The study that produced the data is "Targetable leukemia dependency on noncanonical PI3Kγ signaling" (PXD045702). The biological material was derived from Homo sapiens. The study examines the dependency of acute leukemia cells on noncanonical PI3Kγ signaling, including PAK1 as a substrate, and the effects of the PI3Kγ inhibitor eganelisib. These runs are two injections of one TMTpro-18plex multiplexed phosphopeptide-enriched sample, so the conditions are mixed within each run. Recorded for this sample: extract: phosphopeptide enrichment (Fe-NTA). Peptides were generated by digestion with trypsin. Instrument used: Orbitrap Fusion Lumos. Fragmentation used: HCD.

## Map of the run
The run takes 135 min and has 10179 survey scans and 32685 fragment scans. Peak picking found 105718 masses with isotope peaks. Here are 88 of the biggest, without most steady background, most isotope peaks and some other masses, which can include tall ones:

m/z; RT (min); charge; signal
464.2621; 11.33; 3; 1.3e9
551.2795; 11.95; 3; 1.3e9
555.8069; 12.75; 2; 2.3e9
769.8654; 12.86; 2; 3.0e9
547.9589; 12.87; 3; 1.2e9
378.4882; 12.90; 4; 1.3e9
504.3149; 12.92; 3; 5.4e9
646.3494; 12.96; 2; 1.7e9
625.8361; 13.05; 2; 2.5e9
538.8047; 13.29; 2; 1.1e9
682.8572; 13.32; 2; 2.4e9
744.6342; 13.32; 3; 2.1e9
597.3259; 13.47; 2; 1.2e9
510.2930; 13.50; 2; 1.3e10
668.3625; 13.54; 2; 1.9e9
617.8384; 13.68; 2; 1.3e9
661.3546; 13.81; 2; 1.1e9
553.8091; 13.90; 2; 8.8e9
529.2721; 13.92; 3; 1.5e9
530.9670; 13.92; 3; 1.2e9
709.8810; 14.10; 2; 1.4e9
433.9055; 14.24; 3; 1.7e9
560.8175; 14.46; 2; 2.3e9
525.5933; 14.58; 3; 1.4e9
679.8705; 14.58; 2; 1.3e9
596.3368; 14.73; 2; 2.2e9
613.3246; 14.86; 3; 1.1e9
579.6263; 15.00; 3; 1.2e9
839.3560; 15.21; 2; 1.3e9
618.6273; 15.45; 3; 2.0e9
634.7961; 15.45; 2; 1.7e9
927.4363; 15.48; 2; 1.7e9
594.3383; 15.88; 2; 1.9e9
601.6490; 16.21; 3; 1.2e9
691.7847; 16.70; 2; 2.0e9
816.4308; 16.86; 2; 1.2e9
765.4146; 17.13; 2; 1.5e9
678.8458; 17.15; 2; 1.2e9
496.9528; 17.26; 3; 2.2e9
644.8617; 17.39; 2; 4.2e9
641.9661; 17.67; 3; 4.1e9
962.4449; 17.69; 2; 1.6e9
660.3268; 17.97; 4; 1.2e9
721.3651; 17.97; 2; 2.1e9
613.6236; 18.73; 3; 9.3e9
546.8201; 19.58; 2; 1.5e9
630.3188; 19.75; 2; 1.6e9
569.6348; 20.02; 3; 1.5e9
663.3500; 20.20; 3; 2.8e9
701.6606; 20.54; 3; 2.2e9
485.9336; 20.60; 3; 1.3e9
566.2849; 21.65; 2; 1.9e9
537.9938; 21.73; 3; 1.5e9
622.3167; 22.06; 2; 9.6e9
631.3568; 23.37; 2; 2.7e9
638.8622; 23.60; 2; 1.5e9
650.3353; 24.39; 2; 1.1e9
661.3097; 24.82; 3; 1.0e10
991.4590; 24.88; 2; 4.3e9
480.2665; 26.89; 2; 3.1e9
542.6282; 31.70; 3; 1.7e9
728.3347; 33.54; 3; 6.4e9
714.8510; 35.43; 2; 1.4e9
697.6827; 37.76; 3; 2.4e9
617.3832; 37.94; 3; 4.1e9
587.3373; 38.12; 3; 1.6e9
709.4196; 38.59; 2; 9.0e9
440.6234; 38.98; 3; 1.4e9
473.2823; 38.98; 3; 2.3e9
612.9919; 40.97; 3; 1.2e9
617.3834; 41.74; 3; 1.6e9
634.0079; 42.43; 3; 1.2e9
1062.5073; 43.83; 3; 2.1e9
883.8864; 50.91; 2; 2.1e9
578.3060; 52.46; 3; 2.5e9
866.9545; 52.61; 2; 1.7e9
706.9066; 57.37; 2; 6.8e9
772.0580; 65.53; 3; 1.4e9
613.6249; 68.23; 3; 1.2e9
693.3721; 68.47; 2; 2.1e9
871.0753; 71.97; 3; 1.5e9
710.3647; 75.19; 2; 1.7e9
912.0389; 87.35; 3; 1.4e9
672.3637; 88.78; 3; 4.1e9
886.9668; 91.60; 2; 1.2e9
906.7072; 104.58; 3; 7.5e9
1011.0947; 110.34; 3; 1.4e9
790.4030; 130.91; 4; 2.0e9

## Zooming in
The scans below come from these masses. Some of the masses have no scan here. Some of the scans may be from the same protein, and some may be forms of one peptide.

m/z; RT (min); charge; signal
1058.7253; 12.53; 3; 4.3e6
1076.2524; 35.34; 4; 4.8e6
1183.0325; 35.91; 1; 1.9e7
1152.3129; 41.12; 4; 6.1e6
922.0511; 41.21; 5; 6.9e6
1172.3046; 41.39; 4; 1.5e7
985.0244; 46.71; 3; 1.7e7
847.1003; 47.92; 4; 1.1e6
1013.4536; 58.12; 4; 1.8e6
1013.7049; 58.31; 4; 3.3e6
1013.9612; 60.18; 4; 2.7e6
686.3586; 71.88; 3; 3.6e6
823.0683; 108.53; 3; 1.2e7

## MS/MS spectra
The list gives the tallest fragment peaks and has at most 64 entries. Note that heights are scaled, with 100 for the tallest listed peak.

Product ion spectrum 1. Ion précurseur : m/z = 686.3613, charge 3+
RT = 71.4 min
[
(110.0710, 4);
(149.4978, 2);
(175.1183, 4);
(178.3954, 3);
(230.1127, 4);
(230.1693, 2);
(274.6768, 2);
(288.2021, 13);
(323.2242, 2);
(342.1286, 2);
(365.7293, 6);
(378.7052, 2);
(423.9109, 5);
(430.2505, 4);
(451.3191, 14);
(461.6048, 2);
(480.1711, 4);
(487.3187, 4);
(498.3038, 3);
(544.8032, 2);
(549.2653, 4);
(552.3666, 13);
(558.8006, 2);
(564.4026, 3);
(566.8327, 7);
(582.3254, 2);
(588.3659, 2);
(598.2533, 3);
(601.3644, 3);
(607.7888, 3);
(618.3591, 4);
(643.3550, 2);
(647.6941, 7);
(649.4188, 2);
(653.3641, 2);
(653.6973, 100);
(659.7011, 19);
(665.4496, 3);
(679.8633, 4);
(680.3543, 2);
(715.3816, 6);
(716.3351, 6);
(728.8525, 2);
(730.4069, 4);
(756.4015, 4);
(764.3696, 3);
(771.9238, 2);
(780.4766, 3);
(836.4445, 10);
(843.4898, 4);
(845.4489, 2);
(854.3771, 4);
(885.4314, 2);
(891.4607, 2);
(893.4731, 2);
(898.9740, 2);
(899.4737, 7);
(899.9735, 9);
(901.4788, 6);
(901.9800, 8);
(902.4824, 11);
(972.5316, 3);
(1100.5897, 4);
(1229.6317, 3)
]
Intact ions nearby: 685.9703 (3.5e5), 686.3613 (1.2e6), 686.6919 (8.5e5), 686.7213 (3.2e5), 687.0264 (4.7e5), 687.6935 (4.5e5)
Fragment ions:
ion	m/z
p-H3PO4+++	653.6973
y2	288.2021
b12-H3PO4++	836.4445
b4-H3PO4++	365.7293
b10-H3PO4++	715.3816
y7	843.4898
y1	175.1183
b9-H3PO4++	679.8633
y6	730.4069
y9	1100.5897
b5-H3PO4++	430.2505
y8	972.5316
y5	601.3644
b10++	764.3696
y10	1229.6317
b7++	607.7888
b11-H3PO4++	771.9238
b12++	885.4314
b9++	728.8525
b7-H3PO4++	558.8006
p-H2O+++	680.3543
b2++	274.6768
Top candidate: [+304.2071]-SRLS[+79.9663]EQELEALELR [almost certain]
From: RNA-binding protein 5 (RBM5, P52756)

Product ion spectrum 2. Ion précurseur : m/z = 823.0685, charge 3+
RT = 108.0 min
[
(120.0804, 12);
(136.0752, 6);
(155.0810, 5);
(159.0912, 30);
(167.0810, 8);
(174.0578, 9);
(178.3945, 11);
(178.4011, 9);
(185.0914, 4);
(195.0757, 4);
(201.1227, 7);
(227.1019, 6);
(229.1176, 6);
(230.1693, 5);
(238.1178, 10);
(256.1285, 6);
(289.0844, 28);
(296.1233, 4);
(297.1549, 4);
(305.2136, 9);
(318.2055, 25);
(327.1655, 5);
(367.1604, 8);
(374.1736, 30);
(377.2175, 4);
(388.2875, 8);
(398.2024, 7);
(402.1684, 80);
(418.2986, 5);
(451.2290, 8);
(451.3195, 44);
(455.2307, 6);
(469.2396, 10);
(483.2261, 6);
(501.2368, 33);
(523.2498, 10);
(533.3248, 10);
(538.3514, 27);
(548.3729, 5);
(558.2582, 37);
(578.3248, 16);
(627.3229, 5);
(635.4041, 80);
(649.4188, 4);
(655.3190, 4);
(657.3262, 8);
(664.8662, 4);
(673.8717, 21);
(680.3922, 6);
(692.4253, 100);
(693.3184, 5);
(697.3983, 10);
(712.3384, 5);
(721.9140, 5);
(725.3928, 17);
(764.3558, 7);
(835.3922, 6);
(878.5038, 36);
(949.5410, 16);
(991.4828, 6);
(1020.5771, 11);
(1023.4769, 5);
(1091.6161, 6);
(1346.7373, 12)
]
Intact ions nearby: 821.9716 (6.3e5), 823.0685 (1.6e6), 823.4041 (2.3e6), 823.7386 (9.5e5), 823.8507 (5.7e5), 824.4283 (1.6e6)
Fragment ions:
ion	m/z
y4	692.4253
y3	635.4041
b3	402.1684
y1	451.3195
b5	558.2582
y5	878.5038
b4	501.2368
W immonium	159.0912
a3	374.1736
b2	289.0844
y2	538.3514
y3++	318.2055
y11++	673.8717
y6	949.5410
y11	1346.7373
y7	1020.5771
int PGTAAA	469.2396
int PGT-H2O	238.1178
b1	174.0578
intact tag	305.2136
int PS-H2O	167.0810
b6	657.3262
int PGTAA	398.2024
int DL-CO	201.1227
int PGT	256.1285
y8	1091.6161
int PE	227.1019
int DL	229.1176
b4-H2O	483.2261
int PGTA	327.1655
int PG	155.0810
b10-H3PO4	1023.4769
int PS	185.0914
y11-H2O++	664.8662
Top candidate: [+42.0106]-MDLVGVAS[+79.9663]PEPGTAAAWGPSK[+304.2071] [almost certain]
From: Serine/threonine-protein kinase RIO3 (RIOK3, O14730)

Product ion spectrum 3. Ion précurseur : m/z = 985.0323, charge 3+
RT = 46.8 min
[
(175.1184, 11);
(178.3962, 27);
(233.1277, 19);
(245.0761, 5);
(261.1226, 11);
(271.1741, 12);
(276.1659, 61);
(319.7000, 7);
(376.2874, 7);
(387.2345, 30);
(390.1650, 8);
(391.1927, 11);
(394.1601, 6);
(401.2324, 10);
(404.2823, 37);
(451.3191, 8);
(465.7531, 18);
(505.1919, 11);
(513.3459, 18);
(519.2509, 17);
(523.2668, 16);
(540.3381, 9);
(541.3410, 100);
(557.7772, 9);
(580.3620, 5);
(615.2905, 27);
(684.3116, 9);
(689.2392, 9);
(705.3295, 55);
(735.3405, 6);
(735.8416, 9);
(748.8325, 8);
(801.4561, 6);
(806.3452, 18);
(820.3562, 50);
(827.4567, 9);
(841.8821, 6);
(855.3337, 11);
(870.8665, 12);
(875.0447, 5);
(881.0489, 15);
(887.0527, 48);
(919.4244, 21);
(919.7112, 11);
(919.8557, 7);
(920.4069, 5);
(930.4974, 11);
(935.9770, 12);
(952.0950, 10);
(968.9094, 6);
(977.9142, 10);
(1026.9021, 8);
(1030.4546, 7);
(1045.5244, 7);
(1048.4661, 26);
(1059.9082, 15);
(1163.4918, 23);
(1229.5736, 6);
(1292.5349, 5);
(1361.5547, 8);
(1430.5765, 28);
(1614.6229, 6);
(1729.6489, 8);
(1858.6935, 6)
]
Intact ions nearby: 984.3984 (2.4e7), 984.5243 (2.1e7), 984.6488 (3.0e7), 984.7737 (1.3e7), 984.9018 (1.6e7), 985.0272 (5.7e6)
Fragment ions:
ion	m/z
b2	541.3410
y2	276.1659
y5	705.3295
y6	820.3562
b1	404.2823
b8-H3PO4++	615.2905
y8	1048.4661
y9	1163.4918
y7	919.4244
int PY-CO	233.1277
b5++	465.7531
a2	513.3459
y4	519.2509
b6++	523.2668
b2++	271.1741
int PY	261.1226
y1	175.1184
int PYED	505.1919
y3	391.1927
b5	930.4974
b4++	401.2324
b7-H3PO4++	557.7772
y11-H3PO4	1361.5547
int PYE	390.1650
b6	1045.5244
y8-H2O	1030.4546
b3++	319.7000
a1	376.2874
b8-H3PO4	1229.5736
b4	801.4561
y10	1292.5349
int ED	245.0761
Top candidate: [+304.2071]-VHPYEDS[+79.9663]DS[+79.9663]S[+79.9663]EDEVDWQDTR [almost certain]
From: Serine/threonine-protein kinase RIO3 (RIOK3, O14730)

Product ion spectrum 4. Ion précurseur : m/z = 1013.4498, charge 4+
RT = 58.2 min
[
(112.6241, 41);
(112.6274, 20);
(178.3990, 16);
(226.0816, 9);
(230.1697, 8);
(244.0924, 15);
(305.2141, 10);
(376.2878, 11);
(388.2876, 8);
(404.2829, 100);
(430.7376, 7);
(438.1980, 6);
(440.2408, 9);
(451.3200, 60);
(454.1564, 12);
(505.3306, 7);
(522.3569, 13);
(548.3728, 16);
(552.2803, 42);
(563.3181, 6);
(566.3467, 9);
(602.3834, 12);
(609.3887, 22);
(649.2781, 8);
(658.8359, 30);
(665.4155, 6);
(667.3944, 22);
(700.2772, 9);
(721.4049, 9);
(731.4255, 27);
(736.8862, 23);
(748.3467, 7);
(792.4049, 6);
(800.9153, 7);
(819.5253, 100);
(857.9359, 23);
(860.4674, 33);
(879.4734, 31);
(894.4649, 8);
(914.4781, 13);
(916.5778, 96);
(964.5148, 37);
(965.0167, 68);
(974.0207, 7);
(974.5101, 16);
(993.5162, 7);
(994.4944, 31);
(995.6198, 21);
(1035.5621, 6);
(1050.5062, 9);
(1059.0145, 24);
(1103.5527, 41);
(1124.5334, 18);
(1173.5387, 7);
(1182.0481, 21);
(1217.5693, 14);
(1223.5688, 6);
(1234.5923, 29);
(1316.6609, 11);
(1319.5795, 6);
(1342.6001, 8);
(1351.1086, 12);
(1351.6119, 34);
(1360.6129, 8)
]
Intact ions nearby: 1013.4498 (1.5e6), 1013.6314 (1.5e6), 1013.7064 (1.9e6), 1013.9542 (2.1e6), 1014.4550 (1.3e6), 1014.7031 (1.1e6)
Fragment ions:
ion	m/z
b1	404.2829
y1	451.3200
b7	1103.5527
b5	860.4674
y14++	994.4944
y5	879.4734
y9++	658.8359
b8	1234.5923
b4	731.4255
y15++	1059.0145
y10++	736.8862
y12++	857.9359
y3	667.3944
y17++	1182.0481
y16++	1124.5334
b6	974.5101
int EN	244.0924
y18++	1217.5693
y13++	914.4781
b3	602.3834
a1	376.2878
y9	1316.6609
intact tag	305.2141
y2	566.3467
int PTEENE	700.2772
y15-NH3++	1050.5062
y5++	440.2408
int EN-H2O	226.0816
y6	993.5162
y11++	800.9153
y17-NH3++	1173.5387
int PPEN	438.1980
y11-NH3++	792.4049
Top candidate: [+304.2071]-VPTEENEMSS[+79.9663]EADMEC[+57.0215]LNQRPPENPDTDK[+304.2071] [about even] / [+304.2071]-VPTEENEMS[+79.9663]SEADMEC[+57.0215]LNQRPPENPDTDK[+304.2071] [less likely]
Same sequence; the site is what is uncertain.
From: Heat shock protein 105 kDa (HSPH1, Q92598)

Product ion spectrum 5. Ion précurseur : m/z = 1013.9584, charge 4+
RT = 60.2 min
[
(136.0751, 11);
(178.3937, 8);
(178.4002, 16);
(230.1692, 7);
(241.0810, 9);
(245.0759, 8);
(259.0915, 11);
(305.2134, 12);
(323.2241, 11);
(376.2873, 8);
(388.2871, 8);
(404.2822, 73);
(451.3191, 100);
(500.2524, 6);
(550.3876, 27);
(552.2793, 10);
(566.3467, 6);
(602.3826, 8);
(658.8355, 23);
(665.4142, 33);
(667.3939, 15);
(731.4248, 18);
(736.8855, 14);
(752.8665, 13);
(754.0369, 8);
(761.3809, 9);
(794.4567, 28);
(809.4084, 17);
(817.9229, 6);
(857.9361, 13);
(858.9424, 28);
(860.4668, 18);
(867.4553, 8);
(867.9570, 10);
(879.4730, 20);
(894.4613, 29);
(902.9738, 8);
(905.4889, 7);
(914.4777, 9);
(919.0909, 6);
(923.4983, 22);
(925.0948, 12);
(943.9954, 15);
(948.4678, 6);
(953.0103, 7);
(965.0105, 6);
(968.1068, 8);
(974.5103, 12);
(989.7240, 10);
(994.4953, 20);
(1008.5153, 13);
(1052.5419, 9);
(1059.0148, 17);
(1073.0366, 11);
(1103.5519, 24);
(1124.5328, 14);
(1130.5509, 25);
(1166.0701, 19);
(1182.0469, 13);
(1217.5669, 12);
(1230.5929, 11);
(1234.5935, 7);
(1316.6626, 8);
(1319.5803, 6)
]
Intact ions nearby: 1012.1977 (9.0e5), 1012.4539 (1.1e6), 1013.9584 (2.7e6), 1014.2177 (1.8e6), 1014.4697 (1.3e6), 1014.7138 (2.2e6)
Fragment ions:
ion	m/z
y1	451.3191
b1	404.2822
b7	1103.5519
y9++	658.8355
y14++	994.4953
y5	879.4730
b5	860.4668
b4	731.4248
y15++	1059.0148
y3	667.3939
y16++	1124.5328
y10++	736.8855
y12++	857.9361
y17++	1182.0469
b6	974.5103
y18++	1217.5669
intact tag	305.2134
int EE	259.0915
int EE-H2O	241.0810
y13++	914.4777
a1	376.2873
b3	602.3826
y9	1316.6626
b8	1234.5935
y2	566.3467
Top candidate: [+304.2071]-VPTEENEMSS[+79.9663]EADMEC[+57.0215]LNQRPPENPDTDK[+304.2071] at M+2 [about even] / [+304.2071]-VPTEENEMS[+79.9663]SEADMEC[+57.0215]LNQRPPENPDTDK[+304.2071] at M+2 [about even]
Same sequence; the site is what is uncertain.
From: Heat shock protein 105 kDa (HSPH1, Q92598)

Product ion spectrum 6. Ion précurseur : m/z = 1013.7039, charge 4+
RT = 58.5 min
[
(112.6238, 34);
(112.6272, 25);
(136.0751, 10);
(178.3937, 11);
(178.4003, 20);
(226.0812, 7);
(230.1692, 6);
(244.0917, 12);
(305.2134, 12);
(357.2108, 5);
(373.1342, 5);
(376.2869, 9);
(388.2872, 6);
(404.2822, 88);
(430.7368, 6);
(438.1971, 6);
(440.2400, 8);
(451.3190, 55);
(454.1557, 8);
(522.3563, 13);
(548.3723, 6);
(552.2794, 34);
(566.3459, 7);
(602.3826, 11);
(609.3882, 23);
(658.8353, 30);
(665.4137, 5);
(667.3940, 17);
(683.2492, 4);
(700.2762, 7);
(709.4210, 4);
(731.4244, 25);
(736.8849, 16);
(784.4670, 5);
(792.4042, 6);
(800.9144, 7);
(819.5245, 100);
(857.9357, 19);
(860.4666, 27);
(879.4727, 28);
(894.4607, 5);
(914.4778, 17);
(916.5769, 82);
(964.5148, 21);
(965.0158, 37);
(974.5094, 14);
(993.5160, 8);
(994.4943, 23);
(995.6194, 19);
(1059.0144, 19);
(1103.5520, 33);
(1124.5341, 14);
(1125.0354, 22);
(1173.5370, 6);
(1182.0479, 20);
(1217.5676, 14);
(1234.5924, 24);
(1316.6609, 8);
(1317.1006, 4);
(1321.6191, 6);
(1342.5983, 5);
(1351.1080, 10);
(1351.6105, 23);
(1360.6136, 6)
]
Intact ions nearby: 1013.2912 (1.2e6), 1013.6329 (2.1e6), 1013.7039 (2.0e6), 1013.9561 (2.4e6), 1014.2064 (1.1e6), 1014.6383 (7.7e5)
Fragment ions:
ion	m/z
b1	404.2822
y1	451.3190
b7	1103.5520
y9++	658.8353
y5	879.4727
b5	860.4666
b4	731.4244
b8	1234.5924
y14++	994.4943
y16++ 13C	1125.0354
y17++	1182.0479
y12++	857.9357
y15++	1059.0144
y13++	914.4778
y3	667.3940
y10++	736.8849
y18++	1217.5676
y16++	1124.5341
b6	974.5094
int EN	244.0917
intact tag	305.2134
b3	602.3826
a1	376.2869
y9	1316.6609
y6	993.5160
y5++	440.2400
y2	566.3459
int PTEENE	700.2762
y11++	800.9144
int EN-H2O	226.0812
y17-NH3++	1173.5370
b9	1321.6191
int PPEN	438.1971
y11-NH3++	792.4042
int EEN	373.1342
Top candidate: [+304.2071]-VPTEENEMSS[+79.9663]EADMEC[+57.0215]LNQRPPENPDTDK[+304.2071] at M+1 [highly likely] / [+304.2071]-VPTEENEMS[+79.9663]SEADMEC[+57.0215]LNQRPPENPDTDK[+304.2071] at M+1 [less likely]
Same sequence; the site is what is uncertain.
From: Heat shock protein 105 kDa (HSPH1, Q92598)

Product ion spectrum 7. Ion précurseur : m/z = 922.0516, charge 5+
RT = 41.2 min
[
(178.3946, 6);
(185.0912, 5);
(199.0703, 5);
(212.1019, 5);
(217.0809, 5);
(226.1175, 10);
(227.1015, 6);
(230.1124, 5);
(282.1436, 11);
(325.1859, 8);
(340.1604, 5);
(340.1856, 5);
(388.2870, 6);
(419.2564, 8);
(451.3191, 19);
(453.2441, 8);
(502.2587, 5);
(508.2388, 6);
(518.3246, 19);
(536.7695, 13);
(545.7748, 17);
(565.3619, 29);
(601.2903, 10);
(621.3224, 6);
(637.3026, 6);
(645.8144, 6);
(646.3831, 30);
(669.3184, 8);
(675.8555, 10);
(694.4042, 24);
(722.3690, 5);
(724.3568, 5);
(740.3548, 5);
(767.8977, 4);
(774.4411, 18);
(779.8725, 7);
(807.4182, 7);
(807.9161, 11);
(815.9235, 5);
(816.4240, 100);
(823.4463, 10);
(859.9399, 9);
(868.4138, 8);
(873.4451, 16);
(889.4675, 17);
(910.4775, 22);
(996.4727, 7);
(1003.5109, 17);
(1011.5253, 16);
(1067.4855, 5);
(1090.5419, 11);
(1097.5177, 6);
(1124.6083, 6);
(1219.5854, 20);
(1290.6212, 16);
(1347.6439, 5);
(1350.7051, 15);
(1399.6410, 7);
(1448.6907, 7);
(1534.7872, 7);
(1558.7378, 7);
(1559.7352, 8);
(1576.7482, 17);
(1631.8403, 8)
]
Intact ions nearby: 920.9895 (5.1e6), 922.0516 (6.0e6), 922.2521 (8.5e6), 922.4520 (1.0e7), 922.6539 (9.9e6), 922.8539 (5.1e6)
Fragment ions:
ion	m/z
y12++	816.4240
b3	646.3831
y2	565.3619
y3	694.4042
y5	910.4775
b8	1219.5854
y1	451.3191
b2	518.3246
b4	774.4411
b12	1576.7482
b5	889.4675
b6	1003.5109
y6	1011.5253
b9	1290.6212
y9	1350.7051
b7	1090.5419
int SPP	282.1436
y12-NH3++	807.9161
y4	823.4463
y9++	675.8555
int QP	226.1175
y13++	859.9399
int PQVQTD	669.3184
b1	419.2564
int PQV	325.1859
int QPQV	453.2441
b12-NH3	1559.7352
y12	1631.8403
y12-H2O++	807.4182
y11	1534.7872
b11	1448.6907
b12-H2O	1558.7378
int PPSPEL	621.3224
int PPSPE	508.2388
y7	1124.6083
int PE	227.1015
int TQ	230.1124
int SE	217.0809
b10	1347.6439
int SP	185.0912
int SE-H2O	199.0703
int TQ-H2O	212.1019
int PEL	340.1856
y11++	767.8977
Top candidate: [+304.2071]-NVQQDNSEAGTQPQVQTDAQQTSQSPPSPELTSEENK[+304.2071] [almost certain]
From: Heat shock protein 105 kDa (HSPH1, Q92598)

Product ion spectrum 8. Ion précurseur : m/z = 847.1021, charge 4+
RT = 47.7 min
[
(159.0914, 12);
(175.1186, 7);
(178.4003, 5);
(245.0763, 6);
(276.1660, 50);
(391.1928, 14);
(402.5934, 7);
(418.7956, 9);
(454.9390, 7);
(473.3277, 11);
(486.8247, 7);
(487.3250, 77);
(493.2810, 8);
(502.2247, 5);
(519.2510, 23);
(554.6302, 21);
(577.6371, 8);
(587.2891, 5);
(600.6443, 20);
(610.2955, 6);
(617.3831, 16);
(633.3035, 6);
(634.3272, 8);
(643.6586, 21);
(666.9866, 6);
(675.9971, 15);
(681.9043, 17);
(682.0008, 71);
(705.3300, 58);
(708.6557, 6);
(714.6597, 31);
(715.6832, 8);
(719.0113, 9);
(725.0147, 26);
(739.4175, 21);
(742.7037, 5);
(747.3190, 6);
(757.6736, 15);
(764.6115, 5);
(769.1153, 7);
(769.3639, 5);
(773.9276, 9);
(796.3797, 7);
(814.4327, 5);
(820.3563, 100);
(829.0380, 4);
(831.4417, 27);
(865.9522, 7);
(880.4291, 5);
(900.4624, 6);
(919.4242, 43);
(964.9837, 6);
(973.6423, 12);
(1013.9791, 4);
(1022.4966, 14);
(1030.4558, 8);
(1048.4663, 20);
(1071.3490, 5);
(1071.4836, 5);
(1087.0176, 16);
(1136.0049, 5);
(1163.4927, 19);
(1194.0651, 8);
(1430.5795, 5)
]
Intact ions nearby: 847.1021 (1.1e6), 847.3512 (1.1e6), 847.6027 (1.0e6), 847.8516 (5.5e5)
Relative to scan 3, this peptide measures about 432.30 Da heavier. Recurring here: that scan's y2, y3, y4, y5, y6, y7, y8 and y9. Shifted by that mass, divided by the ion's charge: scan 3's b2 to 973.6423 (b3 here), b2++ to 487.3250 (b3++ here), b4++ to 617.3831 (b5++ here), b5++ to 681.9043 (b6++ here), b6++ to 739.4175 (b7++ here).
Fragment ions:
ion	m/z
y6	820.3563
b3++	487.3250
y5	705.3300
y2	276.1660
y7	919.4242
b9-H3PO4++	831.4417
y4	519.2510
b7++	739.4175
y8	1048.4663
y9	1163.4927
b6++	681.9043
b5++	617.3831
y3	391.1928
b3	973.6423
W immonium	159.0914
b2++	418.7956
b8-H3PO4++	773.9276
b7+++	493.2810
y8-H2O	1030.4558
b6+++	454.9390
y1	175.1186
int ED	245.0763
b9++	880.4291
y4-NH3	502.2247
b9+++	587.2891
Top candidate: [+304.2071]-K[+304.2071]VHPYEDS[+79.9663]DS[+79.9663]S[+79.9663]EDEVDWQDTR [almost certain]
From: Serine/threonine-protein kinase RIO3 (RIOK3, O14730)

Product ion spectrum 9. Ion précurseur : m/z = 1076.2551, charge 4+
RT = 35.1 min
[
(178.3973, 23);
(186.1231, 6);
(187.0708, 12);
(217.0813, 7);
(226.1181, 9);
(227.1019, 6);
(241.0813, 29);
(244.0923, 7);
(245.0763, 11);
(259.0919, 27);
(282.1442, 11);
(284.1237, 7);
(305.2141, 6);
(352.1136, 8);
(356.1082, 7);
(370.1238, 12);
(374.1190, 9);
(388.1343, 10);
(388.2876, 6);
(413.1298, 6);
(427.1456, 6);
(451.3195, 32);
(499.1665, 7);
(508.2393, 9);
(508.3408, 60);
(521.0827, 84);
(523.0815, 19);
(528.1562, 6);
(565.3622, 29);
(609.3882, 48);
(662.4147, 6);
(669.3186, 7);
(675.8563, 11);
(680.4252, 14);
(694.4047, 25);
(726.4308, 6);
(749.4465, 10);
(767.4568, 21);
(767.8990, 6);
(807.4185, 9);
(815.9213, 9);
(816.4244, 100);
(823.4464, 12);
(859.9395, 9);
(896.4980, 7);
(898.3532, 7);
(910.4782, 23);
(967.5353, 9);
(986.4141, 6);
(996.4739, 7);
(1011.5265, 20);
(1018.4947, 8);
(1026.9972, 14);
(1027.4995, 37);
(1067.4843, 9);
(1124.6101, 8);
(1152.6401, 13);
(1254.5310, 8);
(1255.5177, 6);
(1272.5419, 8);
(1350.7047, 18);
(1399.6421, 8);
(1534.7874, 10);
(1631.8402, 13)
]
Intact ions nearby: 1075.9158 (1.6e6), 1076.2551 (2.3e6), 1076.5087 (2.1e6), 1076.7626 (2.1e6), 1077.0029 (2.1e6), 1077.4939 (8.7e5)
Relative to scan 7, the neutral mass is about 304.23 Da lighter. Recurring here: scan 7's y7, y9, y9++, y11, y11++, y12, y12++ and y13++. Shifted by that mass: that scan's b12 to 1272.5419.
Fragment ions:
ion	m/z
y12++	816.4244
y1	451.3195
y2	565.3622
y3	694.4047
y5	910.4782
y6	1011.5265
y9	1350.7047
y12	1631.8402
y4	823.4464
y9++	675.8563
int SPP	282.1442
y11	1534.7874
y13++	859.9395
int PPSPE	508.2393
y12-H2O++	807.4185
b12-H2O	1254.5310
b12	1272.5419
y7	1124.6101
b8-NH3	898.3532
int PQVQTD	669.3186
b9	986.4141
a2	186.1231
intact tag	305.2141
y11++	767.8990
b12-NH3	1255.5177
Top candidate: NVQQDNSEAGTQPQVQTDAQQTSQSPPSPELTSEENK[+304.2071] [highly likely]
From: Heat shock protein 105 kDa (HSPH1, Q92598)

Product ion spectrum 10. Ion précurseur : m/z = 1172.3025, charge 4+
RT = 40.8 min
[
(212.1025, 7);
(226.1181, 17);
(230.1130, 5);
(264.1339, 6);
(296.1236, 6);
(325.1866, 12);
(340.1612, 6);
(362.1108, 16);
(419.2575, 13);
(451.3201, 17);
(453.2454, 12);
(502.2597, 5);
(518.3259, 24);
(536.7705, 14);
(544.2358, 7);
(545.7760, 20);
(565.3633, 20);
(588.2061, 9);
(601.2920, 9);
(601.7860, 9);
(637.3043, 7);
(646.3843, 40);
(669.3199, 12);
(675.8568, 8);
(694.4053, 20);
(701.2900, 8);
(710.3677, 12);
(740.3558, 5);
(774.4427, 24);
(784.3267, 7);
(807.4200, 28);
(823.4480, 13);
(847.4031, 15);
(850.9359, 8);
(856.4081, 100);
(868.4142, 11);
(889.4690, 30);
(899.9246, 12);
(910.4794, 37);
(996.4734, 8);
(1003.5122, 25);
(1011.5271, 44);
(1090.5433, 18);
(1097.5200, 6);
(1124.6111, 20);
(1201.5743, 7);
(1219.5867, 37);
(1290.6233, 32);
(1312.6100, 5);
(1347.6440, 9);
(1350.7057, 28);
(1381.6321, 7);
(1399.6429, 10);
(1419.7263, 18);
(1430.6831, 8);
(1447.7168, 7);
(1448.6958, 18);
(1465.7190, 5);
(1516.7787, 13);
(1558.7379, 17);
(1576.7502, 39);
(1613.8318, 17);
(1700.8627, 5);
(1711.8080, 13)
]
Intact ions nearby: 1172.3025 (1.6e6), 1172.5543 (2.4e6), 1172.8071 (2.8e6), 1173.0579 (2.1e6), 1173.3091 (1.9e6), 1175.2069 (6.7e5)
Compared with scan 7, this peptide measures about 79.96 Da heavier. Shared peaks include that scan's y2, y3, y4, y5, y6, y7, y9 and y9++. Moved by the same mass, divided by the ion's charge: scan 7's y12 to 1711.8080, y12++ to 856.4081, y13++ to 899.9246.
Fragment ions:
ion	m/z
y12++	856.4081
y6	1011.5271
b3	646.3843
b12	1576.7502
y5	910.4794
b8	1219.5867
b9	1290.6233
b5	889.4690
y9	1350.7057
y12-H3PO4++	807.4200
b6	1003.5122
b4	774.4427
b2	518.3259
y2	565.3633
y7	1124.6111
y3	694.4053
y10-H3PO4	1419.7263
b11	1448.6958
b7	1090.5433
y12-H3PO4	1613.8318
int QP	226.1181
b12-H2O	1558.7379
y1	451.3201
int PPS[+79.9663]	362.1108
y12-H2O++	847.4031
y4	823.4480
y12	1711.8080
y11-H3PO4	1516.7787
b1	419.2575
y13++	899.9246
int QPQV	453.2454
int PQV	325.1866
y10-H3PO4++	710.3677
int PQVQTD	669.3199
int PPS[+79.9663]PE	588.2061
b10	1347.6440
b11-H2O	1430.6831
int PPS[+79.9663]PEL	701.2900
y9++	675.8568
y13-H3PO4++	850.9359
b8-H2O	1201.5743
int TQ-H2O	212.1025
int TQ	230.1130
y13-H3PO4	1700.8627
Top candidate: [+304.2071]-NVQQDNSEAGTQPQVQTDAQQTSQSPPS[+79.9663]PELTSEENK[+304.2071] [almost certain]
From: Heat shock protein 105 kDa (HSPH1, Q92598)

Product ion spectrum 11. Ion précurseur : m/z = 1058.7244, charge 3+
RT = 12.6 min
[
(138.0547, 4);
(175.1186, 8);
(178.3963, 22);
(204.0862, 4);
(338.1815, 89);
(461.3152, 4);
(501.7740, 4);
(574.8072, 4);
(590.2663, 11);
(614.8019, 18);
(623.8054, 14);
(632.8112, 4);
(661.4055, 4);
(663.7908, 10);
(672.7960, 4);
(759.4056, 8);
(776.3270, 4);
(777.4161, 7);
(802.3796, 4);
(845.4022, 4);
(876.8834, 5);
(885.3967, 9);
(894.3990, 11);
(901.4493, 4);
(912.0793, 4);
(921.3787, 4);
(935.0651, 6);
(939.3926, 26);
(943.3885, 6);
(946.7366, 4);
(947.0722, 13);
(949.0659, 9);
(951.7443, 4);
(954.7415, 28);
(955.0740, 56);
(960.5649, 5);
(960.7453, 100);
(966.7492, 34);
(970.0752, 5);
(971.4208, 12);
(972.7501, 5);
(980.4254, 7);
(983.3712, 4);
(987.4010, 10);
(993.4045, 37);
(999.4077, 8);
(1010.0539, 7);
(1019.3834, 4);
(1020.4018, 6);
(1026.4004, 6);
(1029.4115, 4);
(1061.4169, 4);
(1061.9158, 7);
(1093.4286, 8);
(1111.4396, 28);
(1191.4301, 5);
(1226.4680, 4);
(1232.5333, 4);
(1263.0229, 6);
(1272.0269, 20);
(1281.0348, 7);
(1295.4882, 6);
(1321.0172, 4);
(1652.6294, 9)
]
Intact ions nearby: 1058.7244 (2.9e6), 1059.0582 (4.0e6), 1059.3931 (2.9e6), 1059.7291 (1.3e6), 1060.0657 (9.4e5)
Fragment ions:
ion	m/z
y2	338.1815
y9	1111.4396
y7	939.3926
b8-H3PO4++	623.8054
y4	590.2663
b8-H2O++	663.7908
b4-H2O	759.4056
y1	175.1186
y9-H2O	1093.4286
b4	777.4161
y11-H3PO4	1295.4882
b8++	672.7960
b13-H3PO4++	983.3712
b1	461.3152
y10	1226.4680
y7-H2O	921.3787
b6-H3PO4++	501.7740
y6	776.3270
Top candidate: [+304.2071]-RNSDRS[+79.9663]EDGY[+79.9663]HS[+79.9663]DGDYGEHDYR [more likely than not] / [+304.2071]-RNS[+79.9663]DRSEDGY[+79.9663]HS[+79.9663]DGDYGEHDYR [less likely] / [+304.2071]-RNS[+79.9663]DRS[+79.9663]EDGYHS[+79.9663]DGDYGEHDYR [less likely]
Same sequence; the site is what is uncertain.
From: RNA-binding protein 5 (RBM5, P52756)

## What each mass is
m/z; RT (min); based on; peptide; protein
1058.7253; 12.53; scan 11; [+304.2071]-RNSDRS[+79.9663]EDGY[+79.9663]HS[+79.9663]DGDYGEHDYR (site uncertain); RBM5
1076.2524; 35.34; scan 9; NVQQDNSEAGTQPQVQTDAQQTSQSPPSPELTSEENK[+304.2071]; HSPH1
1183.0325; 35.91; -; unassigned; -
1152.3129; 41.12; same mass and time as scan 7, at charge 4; [+304.2071]-NVQQDNSEAGTQPQVQTDAQQTSQSPPSPELTSEENK[+304.2071]; HSPH1
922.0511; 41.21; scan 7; [+304.2071]-NVQQDNSEAGTQPQVQTDAQQTSQSPPSPELTSEENK[+304.2071]; HSPH1
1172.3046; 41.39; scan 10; [+304.2071]-NVQQDNSEAGTQPQVQTDAQQTSQSPPS[+79.9663]PELTSEENK[+304.2071]; HSPH1
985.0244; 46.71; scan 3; [+304.2071]-VHPYEDS[+79.9663]DS[+79.9663]S[+79.9663]EDEVDWQDTR; RIOK3
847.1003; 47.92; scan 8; [+304.2071]-K[+304.2071]VHPYEDS[+79.9663]DS[+79.9663]S[+79.9663]EDEVDWQDTR; RIOK3
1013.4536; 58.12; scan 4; [+304.2071]-VPTEENEMSS[+79.9663]EADMEC[+57.0215]LNQRPPENPDTDK[+304.2071] (site uncertain); HSPH1
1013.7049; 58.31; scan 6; [+304.2071]-VPTEENEMSS[+79.9663]EADMEC[+57.0215]LNQRPPENPDTDK[+304.2071] at M+1 (site uncertain); HSPH1
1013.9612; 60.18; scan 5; [+304.2071]-VPTEENEMSS[+79.9663]EADMEC[+57.0215]LNQRPPENPDTDK[+304.2071] at M+2 (site uncertain); HSPH1
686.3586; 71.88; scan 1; [+304.2071]-SRLS[+79.9663]EQELEALELR; RBM5
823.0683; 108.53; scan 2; [+42.0106]-MDLVGVAS[+79.9663]PEPGTAAAWGPSK[+304.2071]; RIOK3

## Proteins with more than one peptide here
- Scans 1 and 11: 2 peptides of RNA-binding protein 5 (RBM5, P52756). These scans cover residues 67-88 and 682-695 of its 815 residues.
- Scans 2, 3 and 8: 3 peptides of Serine/threonine-protein kinase RIO3 (RIOK3, O14730). These scans cover residues 1-21 and 118-138 of its 519 residues.
- Scans 4, 5, 6, 7, 9 and 10: 2 peptides of Heat shock protein 105 kDa (HSPH1, Q92598). These scans cover residues 501-566 of its 858 residues.